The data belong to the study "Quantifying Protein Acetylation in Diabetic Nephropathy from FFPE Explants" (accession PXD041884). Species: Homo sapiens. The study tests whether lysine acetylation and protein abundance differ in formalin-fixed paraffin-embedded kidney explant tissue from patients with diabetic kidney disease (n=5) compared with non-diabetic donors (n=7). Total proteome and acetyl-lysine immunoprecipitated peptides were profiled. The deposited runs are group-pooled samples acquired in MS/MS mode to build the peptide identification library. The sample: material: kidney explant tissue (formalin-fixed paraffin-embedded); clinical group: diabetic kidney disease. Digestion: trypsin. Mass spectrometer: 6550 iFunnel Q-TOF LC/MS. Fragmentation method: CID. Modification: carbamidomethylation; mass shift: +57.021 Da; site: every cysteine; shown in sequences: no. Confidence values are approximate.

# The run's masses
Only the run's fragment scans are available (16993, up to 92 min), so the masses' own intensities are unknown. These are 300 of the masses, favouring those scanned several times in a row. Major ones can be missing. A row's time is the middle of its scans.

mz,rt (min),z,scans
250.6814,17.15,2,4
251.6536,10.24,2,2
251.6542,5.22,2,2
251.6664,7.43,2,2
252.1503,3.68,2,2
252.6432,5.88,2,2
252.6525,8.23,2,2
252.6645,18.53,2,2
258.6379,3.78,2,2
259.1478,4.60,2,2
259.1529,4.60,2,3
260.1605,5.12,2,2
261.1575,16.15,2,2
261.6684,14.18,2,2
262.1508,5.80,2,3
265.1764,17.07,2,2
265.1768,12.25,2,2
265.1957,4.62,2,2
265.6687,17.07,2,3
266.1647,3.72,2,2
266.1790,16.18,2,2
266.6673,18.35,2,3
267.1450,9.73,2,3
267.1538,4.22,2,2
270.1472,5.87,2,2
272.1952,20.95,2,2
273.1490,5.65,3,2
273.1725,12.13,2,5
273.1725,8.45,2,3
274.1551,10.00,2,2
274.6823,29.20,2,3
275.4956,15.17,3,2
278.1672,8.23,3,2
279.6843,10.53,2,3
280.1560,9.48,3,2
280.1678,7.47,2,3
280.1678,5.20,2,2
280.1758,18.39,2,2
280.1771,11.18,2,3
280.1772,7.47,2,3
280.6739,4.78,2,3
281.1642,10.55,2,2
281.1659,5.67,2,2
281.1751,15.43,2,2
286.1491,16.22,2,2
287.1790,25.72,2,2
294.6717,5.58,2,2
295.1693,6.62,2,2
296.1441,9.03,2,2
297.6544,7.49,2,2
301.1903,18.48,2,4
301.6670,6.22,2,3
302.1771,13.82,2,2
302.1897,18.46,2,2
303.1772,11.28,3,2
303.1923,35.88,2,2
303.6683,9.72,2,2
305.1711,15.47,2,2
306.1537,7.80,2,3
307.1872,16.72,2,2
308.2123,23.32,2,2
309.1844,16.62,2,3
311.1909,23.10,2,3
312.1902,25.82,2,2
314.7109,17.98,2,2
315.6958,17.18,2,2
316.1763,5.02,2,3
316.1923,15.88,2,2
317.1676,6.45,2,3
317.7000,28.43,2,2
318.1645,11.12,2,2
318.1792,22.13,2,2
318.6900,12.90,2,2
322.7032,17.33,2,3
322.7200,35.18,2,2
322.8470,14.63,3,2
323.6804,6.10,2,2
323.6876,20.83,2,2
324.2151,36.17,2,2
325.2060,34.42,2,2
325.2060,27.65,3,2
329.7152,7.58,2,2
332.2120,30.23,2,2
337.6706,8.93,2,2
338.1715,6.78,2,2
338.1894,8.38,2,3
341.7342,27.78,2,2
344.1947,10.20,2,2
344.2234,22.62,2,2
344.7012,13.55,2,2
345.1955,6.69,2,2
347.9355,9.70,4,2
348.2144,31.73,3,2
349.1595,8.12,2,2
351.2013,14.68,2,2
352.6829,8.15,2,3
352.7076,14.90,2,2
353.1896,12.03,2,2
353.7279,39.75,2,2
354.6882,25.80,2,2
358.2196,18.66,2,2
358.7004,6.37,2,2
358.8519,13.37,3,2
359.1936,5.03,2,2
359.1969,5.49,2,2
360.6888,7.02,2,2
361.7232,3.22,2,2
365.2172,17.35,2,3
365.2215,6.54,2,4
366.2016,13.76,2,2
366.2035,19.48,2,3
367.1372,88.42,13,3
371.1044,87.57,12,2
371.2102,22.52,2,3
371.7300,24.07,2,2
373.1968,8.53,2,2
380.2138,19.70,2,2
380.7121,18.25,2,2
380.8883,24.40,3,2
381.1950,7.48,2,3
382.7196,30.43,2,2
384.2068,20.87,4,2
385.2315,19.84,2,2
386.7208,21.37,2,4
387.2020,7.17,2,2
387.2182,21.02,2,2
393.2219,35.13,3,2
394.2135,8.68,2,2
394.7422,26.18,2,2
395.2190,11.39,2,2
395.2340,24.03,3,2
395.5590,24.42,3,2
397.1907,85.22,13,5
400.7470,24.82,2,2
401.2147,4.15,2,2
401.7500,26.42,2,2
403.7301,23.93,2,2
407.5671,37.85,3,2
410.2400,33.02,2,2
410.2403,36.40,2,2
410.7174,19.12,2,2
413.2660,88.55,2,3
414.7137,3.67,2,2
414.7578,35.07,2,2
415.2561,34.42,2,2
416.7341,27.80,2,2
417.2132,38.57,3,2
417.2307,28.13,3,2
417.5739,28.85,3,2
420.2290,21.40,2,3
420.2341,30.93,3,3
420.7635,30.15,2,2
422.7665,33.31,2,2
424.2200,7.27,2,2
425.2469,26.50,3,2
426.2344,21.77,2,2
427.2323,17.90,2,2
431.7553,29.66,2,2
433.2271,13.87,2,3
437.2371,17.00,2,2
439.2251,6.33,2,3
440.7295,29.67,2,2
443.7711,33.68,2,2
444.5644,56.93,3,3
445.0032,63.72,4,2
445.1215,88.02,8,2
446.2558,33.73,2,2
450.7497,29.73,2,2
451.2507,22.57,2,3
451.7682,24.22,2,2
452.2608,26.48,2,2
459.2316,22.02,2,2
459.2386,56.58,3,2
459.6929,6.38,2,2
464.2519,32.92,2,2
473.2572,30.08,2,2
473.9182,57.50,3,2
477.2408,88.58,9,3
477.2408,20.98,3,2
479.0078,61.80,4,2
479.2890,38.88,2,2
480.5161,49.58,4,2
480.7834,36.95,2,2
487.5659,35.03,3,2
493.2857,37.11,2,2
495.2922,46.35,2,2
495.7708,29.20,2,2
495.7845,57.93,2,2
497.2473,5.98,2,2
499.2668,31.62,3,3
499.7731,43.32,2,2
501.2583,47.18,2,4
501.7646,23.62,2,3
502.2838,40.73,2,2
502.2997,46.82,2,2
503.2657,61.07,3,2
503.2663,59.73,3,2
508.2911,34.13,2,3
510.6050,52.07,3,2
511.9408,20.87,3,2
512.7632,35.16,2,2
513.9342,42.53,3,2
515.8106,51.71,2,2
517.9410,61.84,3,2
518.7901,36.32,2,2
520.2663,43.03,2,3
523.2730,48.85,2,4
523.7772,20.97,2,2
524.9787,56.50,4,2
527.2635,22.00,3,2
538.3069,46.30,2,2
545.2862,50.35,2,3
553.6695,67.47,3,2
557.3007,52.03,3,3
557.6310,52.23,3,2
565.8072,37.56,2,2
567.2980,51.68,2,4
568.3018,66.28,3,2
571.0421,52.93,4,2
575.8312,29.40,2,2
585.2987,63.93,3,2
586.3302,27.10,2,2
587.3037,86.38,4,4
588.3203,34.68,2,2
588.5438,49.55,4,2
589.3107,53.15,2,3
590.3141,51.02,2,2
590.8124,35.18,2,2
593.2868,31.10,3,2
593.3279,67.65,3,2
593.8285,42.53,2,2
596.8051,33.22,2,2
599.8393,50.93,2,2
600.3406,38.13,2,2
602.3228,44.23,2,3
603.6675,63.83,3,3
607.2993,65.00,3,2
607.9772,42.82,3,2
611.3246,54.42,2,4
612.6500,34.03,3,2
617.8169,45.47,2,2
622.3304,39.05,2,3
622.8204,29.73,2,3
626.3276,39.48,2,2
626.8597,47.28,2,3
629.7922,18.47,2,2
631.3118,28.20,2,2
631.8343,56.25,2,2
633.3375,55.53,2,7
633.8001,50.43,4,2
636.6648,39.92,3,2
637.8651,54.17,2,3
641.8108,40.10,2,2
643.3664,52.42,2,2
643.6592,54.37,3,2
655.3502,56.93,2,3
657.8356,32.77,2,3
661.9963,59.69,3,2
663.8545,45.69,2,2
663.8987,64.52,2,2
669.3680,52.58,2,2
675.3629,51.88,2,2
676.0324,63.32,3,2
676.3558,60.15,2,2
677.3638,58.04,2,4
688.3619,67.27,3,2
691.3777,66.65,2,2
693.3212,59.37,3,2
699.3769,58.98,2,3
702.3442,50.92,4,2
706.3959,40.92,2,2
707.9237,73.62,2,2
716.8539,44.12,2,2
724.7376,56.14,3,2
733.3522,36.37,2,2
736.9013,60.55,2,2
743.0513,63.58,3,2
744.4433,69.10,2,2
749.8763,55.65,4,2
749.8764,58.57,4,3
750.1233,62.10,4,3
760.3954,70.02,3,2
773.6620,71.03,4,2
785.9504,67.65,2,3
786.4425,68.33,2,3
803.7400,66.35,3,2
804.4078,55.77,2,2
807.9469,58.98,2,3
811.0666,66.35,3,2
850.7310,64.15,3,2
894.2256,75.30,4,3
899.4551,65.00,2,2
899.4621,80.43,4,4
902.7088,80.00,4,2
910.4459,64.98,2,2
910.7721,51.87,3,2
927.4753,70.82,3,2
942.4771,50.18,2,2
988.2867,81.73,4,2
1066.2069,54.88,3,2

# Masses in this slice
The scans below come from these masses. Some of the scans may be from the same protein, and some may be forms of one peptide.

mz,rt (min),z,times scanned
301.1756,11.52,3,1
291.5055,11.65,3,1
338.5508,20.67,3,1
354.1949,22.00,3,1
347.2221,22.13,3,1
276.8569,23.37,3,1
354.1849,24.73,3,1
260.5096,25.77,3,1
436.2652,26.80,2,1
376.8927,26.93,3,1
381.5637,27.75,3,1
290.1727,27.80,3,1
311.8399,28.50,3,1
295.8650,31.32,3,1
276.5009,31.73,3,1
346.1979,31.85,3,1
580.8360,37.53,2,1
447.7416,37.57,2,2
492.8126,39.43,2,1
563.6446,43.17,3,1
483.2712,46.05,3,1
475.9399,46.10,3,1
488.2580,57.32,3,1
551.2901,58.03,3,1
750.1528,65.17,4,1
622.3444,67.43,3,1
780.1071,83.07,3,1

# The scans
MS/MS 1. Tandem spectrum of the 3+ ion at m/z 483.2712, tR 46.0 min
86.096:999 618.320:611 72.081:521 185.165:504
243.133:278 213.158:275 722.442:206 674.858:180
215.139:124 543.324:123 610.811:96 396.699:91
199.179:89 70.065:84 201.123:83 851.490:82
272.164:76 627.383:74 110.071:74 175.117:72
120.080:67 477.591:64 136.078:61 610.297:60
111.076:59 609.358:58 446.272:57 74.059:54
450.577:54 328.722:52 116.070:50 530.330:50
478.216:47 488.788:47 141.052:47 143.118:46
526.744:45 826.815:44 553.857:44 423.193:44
Fragment matches: 175.117 y1 +R, 446.272 y4 +TGI, 543.324 y5 +P, 272.164 y5²⁺, 618.320 y12²⁺, 674.858 y13²⁺ +L, 213.158 b2 +VL, 185.165 a2, 477.591 precursor-NH3³⁺, 201.123 int LS, 70.065 immonium P, 72.081 immonium V, 74.059 immonium T, 86.096 immonium L/I
Likeliest peptide: VLSGDLGQLPTGIR with a sodium ion in place of a proton (+21.982 Da) (unlocalised) (35%); else something unlisted (65%)

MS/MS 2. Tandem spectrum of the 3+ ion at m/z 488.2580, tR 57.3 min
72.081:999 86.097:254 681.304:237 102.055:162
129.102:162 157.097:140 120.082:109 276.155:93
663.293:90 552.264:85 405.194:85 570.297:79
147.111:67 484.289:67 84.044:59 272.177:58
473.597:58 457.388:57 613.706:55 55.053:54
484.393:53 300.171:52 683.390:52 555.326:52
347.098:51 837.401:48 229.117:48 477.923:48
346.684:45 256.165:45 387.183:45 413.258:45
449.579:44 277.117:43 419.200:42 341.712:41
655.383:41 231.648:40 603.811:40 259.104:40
Fragment matches: 147.111 y1 +K, 276.155 y2 +E, 405.194 y3 +E, 552.264 y4 +F, 681.304 y5 +E, 837.401 y7 +GV, 419.200 y7²⁺, 300.171 b2 +WL, 413.258 b3 +L, 484.289 b4 +A, 555.326 b5 +A, 683.390 b7 +AG, 129.102 y1-H2O, 387.183 y3-H2O, 663.293 y5-H2O, 272.177 a2, 157.097 int GV, 229.117 int VE, 256.165 int LAA, 259.104 int EF-H2O, 277.117 int EF, 72.081 immonium V, 84.044 immonium E-H2O, 86.097 immonium L/I, 102.055 immonium E, 120.082 immonium F
Likeliest peptide: WLLAAAGVEFEEK (99%)

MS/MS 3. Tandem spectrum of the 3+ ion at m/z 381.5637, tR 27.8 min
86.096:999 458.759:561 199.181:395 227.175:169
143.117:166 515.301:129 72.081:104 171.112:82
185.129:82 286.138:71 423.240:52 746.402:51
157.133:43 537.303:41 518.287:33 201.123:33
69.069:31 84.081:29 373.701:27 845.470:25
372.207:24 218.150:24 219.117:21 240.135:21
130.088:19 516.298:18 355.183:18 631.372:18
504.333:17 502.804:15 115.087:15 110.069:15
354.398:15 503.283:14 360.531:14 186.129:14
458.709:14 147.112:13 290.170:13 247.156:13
Fragment matches: 147.112 y1 +K, 518.287 y4 +NK(+14.02)D, 631.372 y5 +I, 746.402 y6 +D, 373.701 y6²⁺, 845.470 y7 +V, 423.240 y7²⁺, 458.759 y8²⁺ +A, 515.301 y9²⁺ +I, 227.175 b2 +II, 130.088 y1-NH3, 199.181 a2, 143.117 int AV-CO, 157.133 int IA-CO, 171.112 int AV, 185.129 int IA, 286.138 int AVD, 72.081 immonium V, 84.081 immonium K-NH3, 86.096 immonium L/I
Likeliest peptide: IIAVDINK(+14.02)DK (70%); else IIAVDINKD(+14.02)K (15%); else something unlisted (15%)

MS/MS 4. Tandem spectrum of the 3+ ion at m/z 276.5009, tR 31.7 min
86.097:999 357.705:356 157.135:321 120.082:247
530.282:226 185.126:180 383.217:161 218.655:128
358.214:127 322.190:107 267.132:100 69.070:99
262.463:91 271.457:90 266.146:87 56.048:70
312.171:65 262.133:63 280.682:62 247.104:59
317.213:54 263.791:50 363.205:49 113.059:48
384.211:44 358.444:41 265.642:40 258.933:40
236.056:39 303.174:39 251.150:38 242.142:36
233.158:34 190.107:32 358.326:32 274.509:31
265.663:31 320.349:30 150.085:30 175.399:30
Fragment matches: 383.217 y3 +AHR, 530.282 y4 +F, 265.642 y4²⁺, 322.190 y5²⁺ +L, 357.705 y6²⁺ +A, 185.126 b2 +LA, 157.135 a2, 86.097 immonium L/I, 120.082 immonium F
Likeliest peptide: LALFAHR (90%)

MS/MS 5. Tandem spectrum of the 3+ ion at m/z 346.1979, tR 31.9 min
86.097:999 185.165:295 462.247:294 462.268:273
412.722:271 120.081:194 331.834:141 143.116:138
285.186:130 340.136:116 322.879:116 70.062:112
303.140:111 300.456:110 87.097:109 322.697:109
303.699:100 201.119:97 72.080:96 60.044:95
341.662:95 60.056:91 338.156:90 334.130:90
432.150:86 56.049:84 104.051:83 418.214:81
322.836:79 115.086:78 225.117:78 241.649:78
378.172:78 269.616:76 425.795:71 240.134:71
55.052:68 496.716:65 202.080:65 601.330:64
Fragment matches: nothing assigned
Likeliest peptide: unidentified

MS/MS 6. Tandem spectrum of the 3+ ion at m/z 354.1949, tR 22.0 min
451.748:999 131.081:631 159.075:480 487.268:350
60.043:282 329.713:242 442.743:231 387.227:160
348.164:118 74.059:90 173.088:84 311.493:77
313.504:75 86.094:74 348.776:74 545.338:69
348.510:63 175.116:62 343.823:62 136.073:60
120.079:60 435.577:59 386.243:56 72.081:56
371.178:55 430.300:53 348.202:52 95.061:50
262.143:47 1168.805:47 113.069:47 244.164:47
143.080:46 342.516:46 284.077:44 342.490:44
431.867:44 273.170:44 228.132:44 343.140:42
Fragment matches: nothing assigned
Likeliest peptide: unknown

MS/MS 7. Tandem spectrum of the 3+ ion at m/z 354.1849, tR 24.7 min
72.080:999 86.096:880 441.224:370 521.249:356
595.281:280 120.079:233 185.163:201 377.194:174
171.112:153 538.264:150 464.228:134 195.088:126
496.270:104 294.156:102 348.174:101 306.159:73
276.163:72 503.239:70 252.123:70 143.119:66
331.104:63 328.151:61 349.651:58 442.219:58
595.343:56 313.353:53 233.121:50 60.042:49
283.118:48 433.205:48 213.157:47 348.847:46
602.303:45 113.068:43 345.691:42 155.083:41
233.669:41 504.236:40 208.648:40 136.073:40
Fragment matches: 306.159 y2 +MR, 377.194 y3 +A, 464.228 y4 +S, 521.249 y5 +G, 195.088 b2 +HG, 294.156 b3 +V, 441.224 b4 +F, 503.239 y5-H2O, 252.123 y5-H2O²⁺, 602.303 y6-H2O, 72.080 immonium V, 120.079 immonium F
Likeliest peptide: HGVFVGSAMR (99%)

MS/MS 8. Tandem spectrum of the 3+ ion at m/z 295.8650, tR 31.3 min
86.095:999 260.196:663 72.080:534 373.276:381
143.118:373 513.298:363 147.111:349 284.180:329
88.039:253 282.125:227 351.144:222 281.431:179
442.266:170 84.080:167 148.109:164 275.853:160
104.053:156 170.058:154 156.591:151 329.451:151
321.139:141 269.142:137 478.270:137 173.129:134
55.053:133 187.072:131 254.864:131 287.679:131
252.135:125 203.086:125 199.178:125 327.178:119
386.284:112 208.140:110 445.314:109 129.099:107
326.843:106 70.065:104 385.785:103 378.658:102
Fragment matches: 147.111 y1 +K, 260.196 y2 +I, 373.276 y3 +L, 385.785 y7²⁺, 187.072 b2 +DA, 442.266 b4 +K(+14.02)L, 513.298 b5 +A, 88.039 a1, 84.080 immonium K-NH3, 86.095 immonium L/I
Likeliest peptide: DAK(+14.02)LALIK (70%); else DAK(+14.02)IALIK (15%); else something unlisted (15%)

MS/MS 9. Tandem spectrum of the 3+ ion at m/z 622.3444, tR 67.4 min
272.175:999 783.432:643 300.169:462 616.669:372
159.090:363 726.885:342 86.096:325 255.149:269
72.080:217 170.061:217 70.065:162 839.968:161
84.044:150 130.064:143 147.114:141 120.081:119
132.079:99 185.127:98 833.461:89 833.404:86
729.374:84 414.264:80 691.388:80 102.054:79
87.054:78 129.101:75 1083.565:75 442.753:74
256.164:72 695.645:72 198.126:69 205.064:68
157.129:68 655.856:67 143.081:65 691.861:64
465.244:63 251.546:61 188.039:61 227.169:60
Fragment matches: 147.114 y1 +K, 1083.565 y8, 655.856 y11²⁺ +AGV, 726.885 y13²⁺ +AA, 783.432 y14²⁺ +L, 839.968 y15²⁺ +L, 300.169 b2 +WL, 129.101 y1-H2O, 272.175 a2, 616.669 precursor-NH3³⁺, 143.081 int AA, 185.127 int LA, 256.164 int LAA, 72.080 immonium V, 84.044 immonium E-H2O, 86.096 immonium L/I, 102.054 immonium E, 120.081 immonium F, 159.090 immonium W
Likeliest peptide: WLLAAAGVEFEEK(+14.02)FIK (25%); else WLLAAAGVEFE(+14.02)EKFIK (5%); else WLLAAAGVE(+14.02)FEEKFIK (5%); else WLLAAAGVEFEE(+14.02)KFIK (5%); else something unlisted (60%)

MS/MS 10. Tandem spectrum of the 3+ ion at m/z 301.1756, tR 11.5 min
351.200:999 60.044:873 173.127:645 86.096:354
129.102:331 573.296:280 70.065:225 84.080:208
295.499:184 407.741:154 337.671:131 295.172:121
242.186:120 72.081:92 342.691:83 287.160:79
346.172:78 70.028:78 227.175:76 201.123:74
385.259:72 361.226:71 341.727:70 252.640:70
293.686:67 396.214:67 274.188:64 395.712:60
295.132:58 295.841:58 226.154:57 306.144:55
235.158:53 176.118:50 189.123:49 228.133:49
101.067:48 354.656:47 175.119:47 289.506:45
Fragment matches: 175.119 y1 +R, 274.188 y2 +V, 573.296 y5 +PDS, 351.200 y6²⁺ +K, 407.741 y7²⁺ +L, 201.123 b2 +SL, 342.691 y6-NH3²⁺, 60.044 a1, 173.127 a2, 295.172 precursor-H2O³⁺, 295.499 precursor-NH3³⁺, 226.154 int KP, 242.186 int LK, 70.065 immonium P, 72.081 immonium V, 84.080 immonium K-NH3, 86.096 immonium L/I
Likeliest peptide: SLKPDSVR (99%)

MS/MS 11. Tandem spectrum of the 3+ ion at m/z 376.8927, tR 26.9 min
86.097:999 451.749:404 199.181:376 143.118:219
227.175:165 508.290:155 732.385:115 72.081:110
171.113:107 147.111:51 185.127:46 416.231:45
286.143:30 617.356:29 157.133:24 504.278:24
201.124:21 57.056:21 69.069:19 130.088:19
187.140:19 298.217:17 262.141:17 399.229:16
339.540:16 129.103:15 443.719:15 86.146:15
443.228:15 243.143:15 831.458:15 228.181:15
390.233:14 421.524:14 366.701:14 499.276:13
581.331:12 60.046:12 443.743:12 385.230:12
Fragment matches: 147.111 y1 +K, 262.141 y2 +D, 390.233 y3 +K, 504.278 y4 +N, 617.356 y5 +I, 732.385 y6 +D, 366.701 y6²⁺, 831.458 y7 +V, 416.231 y7²⁺, 451.749 y8²⁺ +A, 508.290 y9²⁺ +I, 227.175 b2 +II, 298.217 b3 +A, 129.103 y1-H2O, 130.088 y1-NH3, 199.181 a2, 143.118 int AV-CO, 157.133 int IA-CO, 171.113 int AV, 185.127 int IA, 243.143 int NK, 72.081 immonium V, 86.097 immonium L/I
Likeliest peptide: IIAVDINKDK (99%)

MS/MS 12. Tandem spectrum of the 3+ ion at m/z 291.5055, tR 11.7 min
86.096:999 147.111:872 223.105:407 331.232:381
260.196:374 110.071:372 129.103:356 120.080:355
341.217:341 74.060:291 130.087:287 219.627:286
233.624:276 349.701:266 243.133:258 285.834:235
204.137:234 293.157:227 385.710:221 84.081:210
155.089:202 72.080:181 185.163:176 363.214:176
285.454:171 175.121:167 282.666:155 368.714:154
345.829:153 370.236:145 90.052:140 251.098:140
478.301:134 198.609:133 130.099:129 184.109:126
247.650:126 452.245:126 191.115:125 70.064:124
Fragment matches: 147.111 y1 +K, 74.060 y1²⁺, 260.196 y2 +L, 204.137 y3²⁺ +F, 478.301 y4 +A, 233.624 b4²⁺, 129.103 y1-H2O, 130.087 y1-NH3, 285.834 precursor-NH3³⁺, 84.081 immonium K-NH3, 86.096 immonium L/I, 110.071 immonium H, 120.080 immonium F
Likeliest peptide: HKEAFLK (85%); else something unlisted (15%)

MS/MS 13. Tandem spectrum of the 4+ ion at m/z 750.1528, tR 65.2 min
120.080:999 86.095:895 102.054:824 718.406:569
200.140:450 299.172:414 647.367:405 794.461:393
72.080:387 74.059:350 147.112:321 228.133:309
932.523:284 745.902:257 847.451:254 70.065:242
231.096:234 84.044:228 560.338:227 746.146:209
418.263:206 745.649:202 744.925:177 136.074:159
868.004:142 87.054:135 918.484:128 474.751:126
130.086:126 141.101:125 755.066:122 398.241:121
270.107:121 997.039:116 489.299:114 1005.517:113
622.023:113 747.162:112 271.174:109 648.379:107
Fragment matches: 147.112 y1 +K, 74.059 y1²⁺, 418.263 y4 +TAV, 489.299 y5 +A, 560.338 y6 +A, 647.367 y7 +S, 718.406 y8 +A, 847.451 y9 +E, 474.751 y10²⁺ +T, 1005.517 y11 +G, 228.133 b2 +NL, 299.172 b3 +A, 398.241 b4 +V, 744.925 b14²⁺, 794.461 b15²⁺ +V, 868.004 b16²⁺ +F, 932.523 b17²⁺ +E, 622.023 b17³⁺, 997.039 b18²⁺ +E, 130.086 y1-NH3, 87.054 a1, 200.140 a2, 271.174 a3, 745.649 precursor-H2O⁴⁺, 745.902 precursor-NH3⁴⁺, 231.096 int TE, 72.080 immonium V, 84.044 immonium E-H2O, 86.095 immonium L/I, 102.054 immonium E, 120.080 immonium F
Likeliest peptide: NLAVSQVVHK(+14.02)AVLDVFEEGTEASAATAVK (65%); else NLAVSQVVHKAVLD(+14.02)VFEEGTEASAATAVK (15%); else something unlisted (20%)

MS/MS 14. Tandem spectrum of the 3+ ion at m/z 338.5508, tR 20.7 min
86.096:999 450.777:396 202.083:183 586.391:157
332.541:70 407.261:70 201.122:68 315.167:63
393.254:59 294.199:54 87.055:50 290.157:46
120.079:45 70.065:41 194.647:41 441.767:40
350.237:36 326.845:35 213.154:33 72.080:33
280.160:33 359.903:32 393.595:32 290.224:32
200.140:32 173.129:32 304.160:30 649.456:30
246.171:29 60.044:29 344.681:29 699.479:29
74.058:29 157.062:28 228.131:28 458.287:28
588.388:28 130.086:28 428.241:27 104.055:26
Fragment matches: 194.647 y3²⁺ +VK(+14.02)K, 586.391 y5 +PT, 699.479 y6 +L, 350.237 y6²⁺, 407.261 y7²⁺ +N, 450.777 y8²⁺ +S, 201.122 b2 +IS, 315.167 b3 +N, 130.086 y1-NH3, 441.767 y8-H2O²⁺, 173.129 a2, 332.541 precursor-H2O³⁺, 202.083 int SN, 60.044 immonium S, 70.065 immonium P, 72.080 immonium V, 86.096 immonium L/I, 87.055 immonium N
Likeliest peptide: ISNLPTVK(+14.02)K (85%); else something unlisted (15%)

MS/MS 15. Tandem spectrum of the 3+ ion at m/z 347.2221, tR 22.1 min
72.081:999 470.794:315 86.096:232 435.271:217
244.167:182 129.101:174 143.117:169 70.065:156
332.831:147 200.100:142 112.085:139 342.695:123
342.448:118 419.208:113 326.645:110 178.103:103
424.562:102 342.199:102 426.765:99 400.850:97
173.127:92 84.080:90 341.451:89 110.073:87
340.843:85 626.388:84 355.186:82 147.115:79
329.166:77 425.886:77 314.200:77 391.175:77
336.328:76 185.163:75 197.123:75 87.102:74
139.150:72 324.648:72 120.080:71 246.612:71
Fragment matches: 147.115 y1 +K, 244.167 y2 +P, 435.271 y7²⁺, 470.794 y8²⁺ +A, 314.200 y8³⁺, 129.101 y1-H2O, 178.103 y3-H2O²⁺, 426.765 y7-NH3²⁺, 143.117 a2, 70.065 immonium P, 72.081 immonium V, 84.080 immonium K-NH3, 86.096 immonium L/I
Likeliest peptide: VAQILK(+14.02)EPK (70%); else VAQILKE(+14.02)PK (15%); else something unlisted (15%)

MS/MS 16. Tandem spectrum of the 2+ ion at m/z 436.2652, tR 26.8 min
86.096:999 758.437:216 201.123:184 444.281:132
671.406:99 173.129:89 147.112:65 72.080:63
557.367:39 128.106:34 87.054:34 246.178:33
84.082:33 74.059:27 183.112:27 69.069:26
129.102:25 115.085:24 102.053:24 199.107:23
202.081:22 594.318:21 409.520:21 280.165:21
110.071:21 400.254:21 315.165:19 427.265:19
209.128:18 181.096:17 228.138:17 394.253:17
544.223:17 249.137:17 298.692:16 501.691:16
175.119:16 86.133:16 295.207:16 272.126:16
Relative to scan 14, the neutral mass is about 142.11 Da lighter. Shared peaks include scan 14's b2 and b3. Shifted by that mass: scan 14's y5 to 444.281 (y4 here), y6 to 557.367 (y5 here).
Fragment matches: 147.112 y1 +K, 246.178 y2 +V, 444.281 y4 +PT, 557.367 y5 +L, 671.406 y6 +N, 758.437 y7 +S, 201.123 b2 +IS, 315.165 b3 +N, 129.102 y1-H2O, 183.112 b2-H2O, 173.129 a2, 427.265 precursor-H2O²⁺, 181.096 int PT-H2O, 199.107 int PT, 202.081 int SN, 72.080 immonium V, 74.059 immonium T, 84.082 immonium K-NH3, 86.096 immonium L/I, 87.054 immonium N
Likeliest peptide: ISNLPTVK (99%)

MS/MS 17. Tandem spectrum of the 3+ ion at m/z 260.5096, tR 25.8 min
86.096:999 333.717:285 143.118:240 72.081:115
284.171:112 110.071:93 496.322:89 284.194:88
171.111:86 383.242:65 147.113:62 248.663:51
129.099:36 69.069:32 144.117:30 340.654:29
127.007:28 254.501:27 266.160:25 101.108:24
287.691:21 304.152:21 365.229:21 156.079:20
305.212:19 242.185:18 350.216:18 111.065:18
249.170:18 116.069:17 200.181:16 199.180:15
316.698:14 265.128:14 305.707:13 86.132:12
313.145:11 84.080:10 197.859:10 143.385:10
Fragment matches: 147.113 y1 +K, 284.171 y2 +H, 383.242 y3 +V, 496.322 y4 +I, 248.663 y4²⁺, 305.212 y5²⁺ +L, 333.717 y6²⁺ +G, 171.111 b2 +IG, 284.194 b3 +L, 266.160 y2-H2O, 365.229 y3-H2O, 143.118 a2, 254.501 precursor-H2O³⁺, 350.216 int IVH, 72.081 immonium V, 84.080 immonium K-NH3, 86.096 immonium L/I, 101.108 immonium K, 110.071 immonium H
Likeliest peptide: IGLIVHK (99%)

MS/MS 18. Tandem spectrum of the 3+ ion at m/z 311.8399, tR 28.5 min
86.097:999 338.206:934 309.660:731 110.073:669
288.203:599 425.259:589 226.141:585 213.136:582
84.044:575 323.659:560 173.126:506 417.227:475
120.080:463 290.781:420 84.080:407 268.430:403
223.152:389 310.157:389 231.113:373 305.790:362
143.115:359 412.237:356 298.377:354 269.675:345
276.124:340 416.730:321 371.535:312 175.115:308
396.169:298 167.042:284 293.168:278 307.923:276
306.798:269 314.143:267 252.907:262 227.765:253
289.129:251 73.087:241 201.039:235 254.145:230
Fragment matches: 288.203 y2 +LR, 425.259 y3 +H, 213.136 y3²⁺, 269.675 y4²⁺ +L, 396.169 b3 +(-17.03)-QHF, 323.659 b5²⁺ +LH, 84.044 a1, 86.097 immonium L/I, 110.073 immonium H, 120.080 immonium F
Likeliest peptide: (-17.03)-QHFLHLR (70%); else something unlisted (30%)

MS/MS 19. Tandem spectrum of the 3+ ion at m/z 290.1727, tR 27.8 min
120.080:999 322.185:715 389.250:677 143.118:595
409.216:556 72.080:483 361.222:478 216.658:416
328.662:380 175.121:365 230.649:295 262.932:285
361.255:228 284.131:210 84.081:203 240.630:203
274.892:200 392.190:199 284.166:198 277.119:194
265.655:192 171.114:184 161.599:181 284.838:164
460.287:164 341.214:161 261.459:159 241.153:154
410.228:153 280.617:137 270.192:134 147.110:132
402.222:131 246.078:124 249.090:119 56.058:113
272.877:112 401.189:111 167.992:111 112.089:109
Fragment matches: 175.121 y1 +R, 322.185 y2 +F, 161.599 y2²⁺, 409.216 y3 +S, 240.630 y4²⁺ +A, 361.222 y6²⁺ +K(+14.02)V, 389.250 b3 +FK(+14.02)V, 460.287 b4 +A, 230.649 b4²⁺, 392.190 y3-NH3, 361.255 a3, 284.166 precursor-H2O³⁺, 72.080 immonium V, 120.080 immonium F
Likeliest peptide: FK(+14.02)VASFR (85%); else something unlisted (15%)

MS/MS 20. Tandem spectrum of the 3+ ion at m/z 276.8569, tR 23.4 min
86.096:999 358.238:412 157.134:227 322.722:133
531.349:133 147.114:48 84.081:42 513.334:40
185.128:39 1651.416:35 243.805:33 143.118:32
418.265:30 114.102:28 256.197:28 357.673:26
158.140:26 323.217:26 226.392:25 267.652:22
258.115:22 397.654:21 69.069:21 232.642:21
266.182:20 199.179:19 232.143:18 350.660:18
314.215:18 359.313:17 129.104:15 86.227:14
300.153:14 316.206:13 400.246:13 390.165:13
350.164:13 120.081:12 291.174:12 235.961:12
Fragment matches: 147.114 y1 +K, 418.265 y3 +K(+14.02)E, 531.349 y4 +I, 266.182 y4²⁺, 322.722 y5²⁺ +L, 358.238 y6²⁺ +A, 185.128 b2 +LA, 129.104 y1-H2O, 513.334 y4-H2O, 157.134 a2, 84.081 immonium K-NH3, 86.096 immonium L/I
Likeliest peptide: LALIK(+14.02)EK (60%); else IALIK(+14.02)EK (15%); else LALIKE(+14.02)K (15%)

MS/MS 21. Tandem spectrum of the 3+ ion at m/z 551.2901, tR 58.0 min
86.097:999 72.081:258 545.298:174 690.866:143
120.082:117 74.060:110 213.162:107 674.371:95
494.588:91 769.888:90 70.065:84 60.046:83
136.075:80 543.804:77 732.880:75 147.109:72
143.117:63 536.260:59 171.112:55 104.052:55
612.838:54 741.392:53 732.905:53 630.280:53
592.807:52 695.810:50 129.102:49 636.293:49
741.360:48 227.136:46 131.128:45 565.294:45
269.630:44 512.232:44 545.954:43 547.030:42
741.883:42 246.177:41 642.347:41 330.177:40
Fragment matches: 74.060 y1²⁺ +K, 246.177 y2 +V, 565.294 y5 +GDF, 536.260 y10²⁺, 592.807 y11²⁺ +L, 642.347 y12²⁺ +V, 690.866 y13²⁺ +P, 741.392 y14²⁺ +T, 769.888 y15²⁺ +G, 171.112 b2 +LG, 129.102 y1-H2O, 732.880 y14-NH3²⁺, 143.117 a2, 545.298 precursor-H2O³⁺, 213.162 int VL, 70.065 immonium P, 72.081 immonium V, 86.097 immonium L/I, 120.082 immonium F
Likeliest peptide: LGTPVLQALGDGDFVK and a sodium ion in place of a proton (+21.982 Da), position not fixed by the fragments (90%)

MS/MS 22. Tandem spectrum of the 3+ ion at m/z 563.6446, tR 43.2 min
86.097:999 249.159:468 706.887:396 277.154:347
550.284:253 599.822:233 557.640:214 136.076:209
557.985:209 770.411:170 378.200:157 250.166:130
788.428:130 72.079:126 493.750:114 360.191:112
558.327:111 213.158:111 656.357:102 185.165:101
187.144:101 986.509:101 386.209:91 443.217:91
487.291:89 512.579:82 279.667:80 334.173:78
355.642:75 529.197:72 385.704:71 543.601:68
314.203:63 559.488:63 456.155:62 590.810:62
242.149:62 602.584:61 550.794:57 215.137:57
Fragment matches: 487.291 y4, 558.327 y5 +A, 279.667 y5²⁺, 770.411 y7 +PD, 385.704 y7²⁺, 443.217 y8²⁺ +D, 986.509 y9 +T, 493.750 y9²⁺, 550.284 y10²⁺ +L, 599.822 y11²⁺ +V, 656.357 y12²⁺ +L, 706.887 y13²⁺ +T, 788.428 y14²⁺ +Y, 277.154 b2 +LY, 378.200 b3 +T, 590.810 y11-H2O²⁺, 360.191 b3-H2O, 249.159 a2, 557.640 precursor-H2O³⁺, 185.165 int LV-CO, 187.144 int TL-CO, 213.158 int LV, 215.137 int TL, 314.203 int TLV, 72.079 immonium V, 86.097 immonium L/I, 136.076 immonium Y
Likeliest peptide: LYTLVLTDPDAPSRK (99%)

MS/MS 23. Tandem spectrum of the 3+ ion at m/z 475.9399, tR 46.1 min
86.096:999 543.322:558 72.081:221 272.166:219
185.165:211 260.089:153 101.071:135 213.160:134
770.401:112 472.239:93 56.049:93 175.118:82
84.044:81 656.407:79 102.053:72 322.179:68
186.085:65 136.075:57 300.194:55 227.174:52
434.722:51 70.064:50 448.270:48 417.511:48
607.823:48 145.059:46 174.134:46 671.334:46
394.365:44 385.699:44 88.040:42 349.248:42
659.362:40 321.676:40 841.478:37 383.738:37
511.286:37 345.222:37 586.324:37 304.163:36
Fragment matches: 175.118 y1 +R, 345.222 y3 +GI, 543.322 y5 +PT, 272.166 y5²⁺, 656.407 y6 +L, 841.478 y8 +GQ, 213.160 b2 +VL, 300.194 b3 +S, 472.239 b5 +GD, 770.401 b8 +LGQ, 185.165 a2, 145.059 int SG, 186.085 int GQ, 260.089 int SGD, 70.064 immonium P, 72.081 immonium V, 84.044 immonium Q-NH3, 86.096 immonium L/I, 88.040 immonium D, 101.071 immonium Q
Likeliest peptide: VLSGDLGQLPTGIR (99%)

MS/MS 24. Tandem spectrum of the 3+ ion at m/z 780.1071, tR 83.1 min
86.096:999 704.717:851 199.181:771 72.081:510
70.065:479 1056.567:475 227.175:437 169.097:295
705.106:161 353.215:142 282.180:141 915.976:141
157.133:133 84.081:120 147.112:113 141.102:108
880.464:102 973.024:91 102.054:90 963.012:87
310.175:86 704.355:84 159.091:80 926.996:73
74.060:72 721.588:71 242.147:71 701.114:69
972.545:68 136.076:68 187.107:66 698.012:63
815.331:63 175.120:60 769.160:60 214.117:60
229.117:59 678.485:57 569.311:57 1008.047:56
Fragment matches: nothing assigned
Likeliest peptide: none found

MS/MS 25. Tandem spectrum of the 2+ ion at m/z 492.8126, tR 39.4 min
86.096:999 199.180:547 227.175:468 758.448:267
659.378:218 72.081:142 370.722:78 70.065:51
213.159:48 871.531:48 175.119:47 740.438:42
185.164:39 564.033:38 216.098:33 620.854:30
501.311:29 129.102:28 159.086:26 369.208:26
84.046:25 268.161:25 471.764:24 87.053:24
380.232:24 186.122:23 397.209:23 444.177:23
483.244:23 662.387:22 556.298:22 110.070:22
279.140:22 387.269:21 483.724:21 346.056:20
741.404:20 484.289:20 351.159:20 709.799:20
Fragment matches: 175.119 y1 +R, 387.269 y3 +LV, 501.311 y4 +N, 659.378 y6 +GT, 758.448 y7 +V, 871.531 y8 +L, 227.175 b2 +IL, 484.289 y4-NH3, 740.438 y7-H2O, 370.722 y7-H2O²⁺, 199.180 a2, 185.164 int LV-CO, 213.159 int LV, 216.098 int TN, 72.081 immonium V, 86.096 immonium L/I, 87.053 immonium N
Likeliest peptide: ILVGTNLVR (99%)

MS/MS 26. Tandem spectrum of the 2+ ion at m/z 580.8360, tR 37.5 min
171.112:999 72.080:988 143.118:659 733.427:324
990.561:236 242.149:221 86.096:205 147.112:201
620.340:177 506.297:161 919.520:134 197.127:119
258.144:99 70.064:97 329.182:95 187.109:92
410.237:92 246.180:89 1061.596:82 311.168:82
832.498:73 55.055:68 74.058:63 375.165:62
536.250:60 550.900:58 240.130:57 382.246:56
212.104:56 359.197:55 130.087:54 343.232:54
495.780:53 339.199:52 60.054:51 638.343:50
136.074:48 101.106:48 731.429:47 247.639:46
Fragment matches: 147.112 y1 +K, 246.180 y2 +V, 506.297 y4 +PY, 620.340 y5 +N, 733.427 y6 +L, 832.498 y7 +V, 919.520 y8 +S, 990.561 y9 +A, 495.780 y9²⁺, 1061.596 y10 +A, 171.112 b2 +VA, 242.149 b3 +A, 329.182 b4 +S, 130.087 y1-NH3, 311.168 b4-H2O, 410.237 b5-H2O, 638.343 b7-NH3, 143.118 a2, 187.109 int SV, 212.104 int NP, 258.144 int ASV, 375.165 int NPY, 70.064 immonium P, 72.080 immonium V, 86.096 immonium L/I, 101.106 immonium K, 136.074 immonium Y
Likeliest peptide: VAASVLNPYVK (99%)

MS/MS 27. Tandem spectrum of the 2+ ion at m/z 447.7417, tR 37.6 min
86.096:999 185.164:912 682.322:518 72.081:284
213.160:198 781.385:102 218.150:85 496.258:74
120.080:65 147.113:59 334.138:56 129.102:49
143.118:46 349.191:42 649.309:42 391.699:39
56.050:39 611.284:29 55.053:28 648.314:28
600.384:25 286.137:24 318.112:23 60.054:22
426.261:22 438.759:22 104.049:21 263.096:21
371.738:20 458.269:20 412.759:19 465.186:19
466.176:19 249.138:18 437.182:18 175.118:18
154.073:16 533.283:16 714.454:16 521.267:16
Fragment matches: 147.113 y1 +K, 218.150 y2 +A, 349.191 y3 +M, 496.258 y4 +F, 611.284 y5 +D, 682.322 y6 +A, 781.385 y7 +V, 213.160 b2 +LV, 129.102 y1-H2O, 185.164 a2, 286.137 int VAD, 334.138 int ADF, 72.081 immonium V, 86.096 immonium L/I, 120.080 immonium F
Likeliest peptide: LVADFMAK (99%)

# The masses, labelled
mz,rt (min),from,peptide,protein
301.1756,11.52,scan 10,SLKPDSVR,AKR7L (or a close relative)
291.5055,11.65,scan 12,HKEAFLK,DLST
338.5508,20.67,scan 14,ISNLPTVK(+14.02)K,GSTA1 (or a close relative)
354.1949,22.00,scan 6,not assigned,-
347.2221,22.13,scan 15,VAQILK(+14.02)EPK (site uncertain),ATP5PO
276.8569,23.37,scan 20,LALIK(+14.02)EK (site uncertain),GSTA1 (or a close relative)
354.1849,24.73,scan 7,HGVFVGSAMR,PCK2
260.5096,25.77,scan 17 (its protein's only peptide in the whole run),IGLIVHK,HOGA1 (rests on one peptide)
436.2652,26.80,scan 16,ISNLPTVK,GSTA1 (or a close relative)
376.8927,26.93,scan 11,IIAVDINKDK,ADH1B (or a close relative)
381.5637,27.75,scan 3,IIAVDINK(+14.02)DK (site uncertain),ADH1B (or a close relative)
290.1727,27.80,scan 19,FK(+14.02)VASFR,PEBP1
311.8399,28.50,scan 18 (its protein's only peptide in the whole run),(-17.03)-QHFLHLR (uncertain),"MYO9A, if the peptide is right (rests on one peptide)"
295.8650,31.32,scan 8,DAK(+14.02)LALIK (I or L uncertain),GSTA1 (or a close relative)
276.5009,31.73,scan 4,LALFAHR,VPS35
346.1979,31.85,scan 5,not assigned,-
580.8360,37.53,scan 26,VAASVLNPYVK,ATP5PO
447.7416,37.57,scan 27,LVADFMAK,ADH1B (or a close relative)
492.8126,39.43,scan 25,ILVGTNLVR,VPS35
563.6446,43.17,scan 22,LYTLVLTDPDAPSRK,PEBP1
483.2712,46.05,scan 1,VLSGDLGQLPTGIR with a sodium ion in place of a proton (+21.982 Da) (unlocalised) (only a guess),"PCK2, if the peptide is right"
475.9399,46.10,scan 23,VLSGDLGQLPTGIR,PCK2
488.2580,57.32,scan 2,WLLAAAGVEFEEK,GSTA1 (or a close relative)
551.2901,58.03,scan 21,LGTPVLQALGDGDFVK + a sodium ion in place of a proton (+21.982 Da) (site open),PCK2
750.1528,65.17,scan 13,NLAVSQVVHK(+14.02)AVLDVFEEGTEASAATAVK (uncertain),"SERPINA3, if the peptide is right"
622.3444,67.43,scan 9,WLLAAAGVEFEEK(+14.02)FIK (only a guess),"GSTA1 (or a close relative), if the peptide is right"
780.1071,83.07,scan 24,not assigned,-

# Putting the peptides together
- Scans 2, 8, 14, 16 and 20: 5 peptides of Glutathione S-transferase A1 (GSTA1, P08263). These scans cover residues 21-33, 118-127 and 188-196 of its 222 residues. Each could also come from a close relative. Scan 9 may belong here too.
- Scans 3, 11 and 27: 2 peptides of All-trans-retinol dehydrogenase [NAD(+)] ADH1B (ADH1B, P00325). These scans cover residues 220-229 and 332-339 of its 375 residues. Each could also come from a close relative.
- Scans 4 and 25: 2 peptides of Vacuolar protein sorting-associated protein 35 (VPS35, Q96QK1). These scans cover residues 218-226 and 306-312 of its 796 residues.
- Scans 7, 21 and 23: 3 peptides of Phosphoenolpyruvate carboxykinase [GTP], mitochondrial (PCK2, Q16822). These scans cover residues 32-45, 194-209 and 470-479 of its 640 residues. Scan 1 may belong here too.
- Scans 15 and 26: 2 peptides of ATP synthase peripheral stalk subunit OSCP, mitochondrial (ATP5PO, P48047). These scans cover residues 65-84 of its 213 residues.
- Scans 19 and 22: 2 peptides of Phosphatidylethanolamine-binding protein 1 (PEBP1, P30086). These scans cover residues 63-77 and 149-155 of its 187 residues.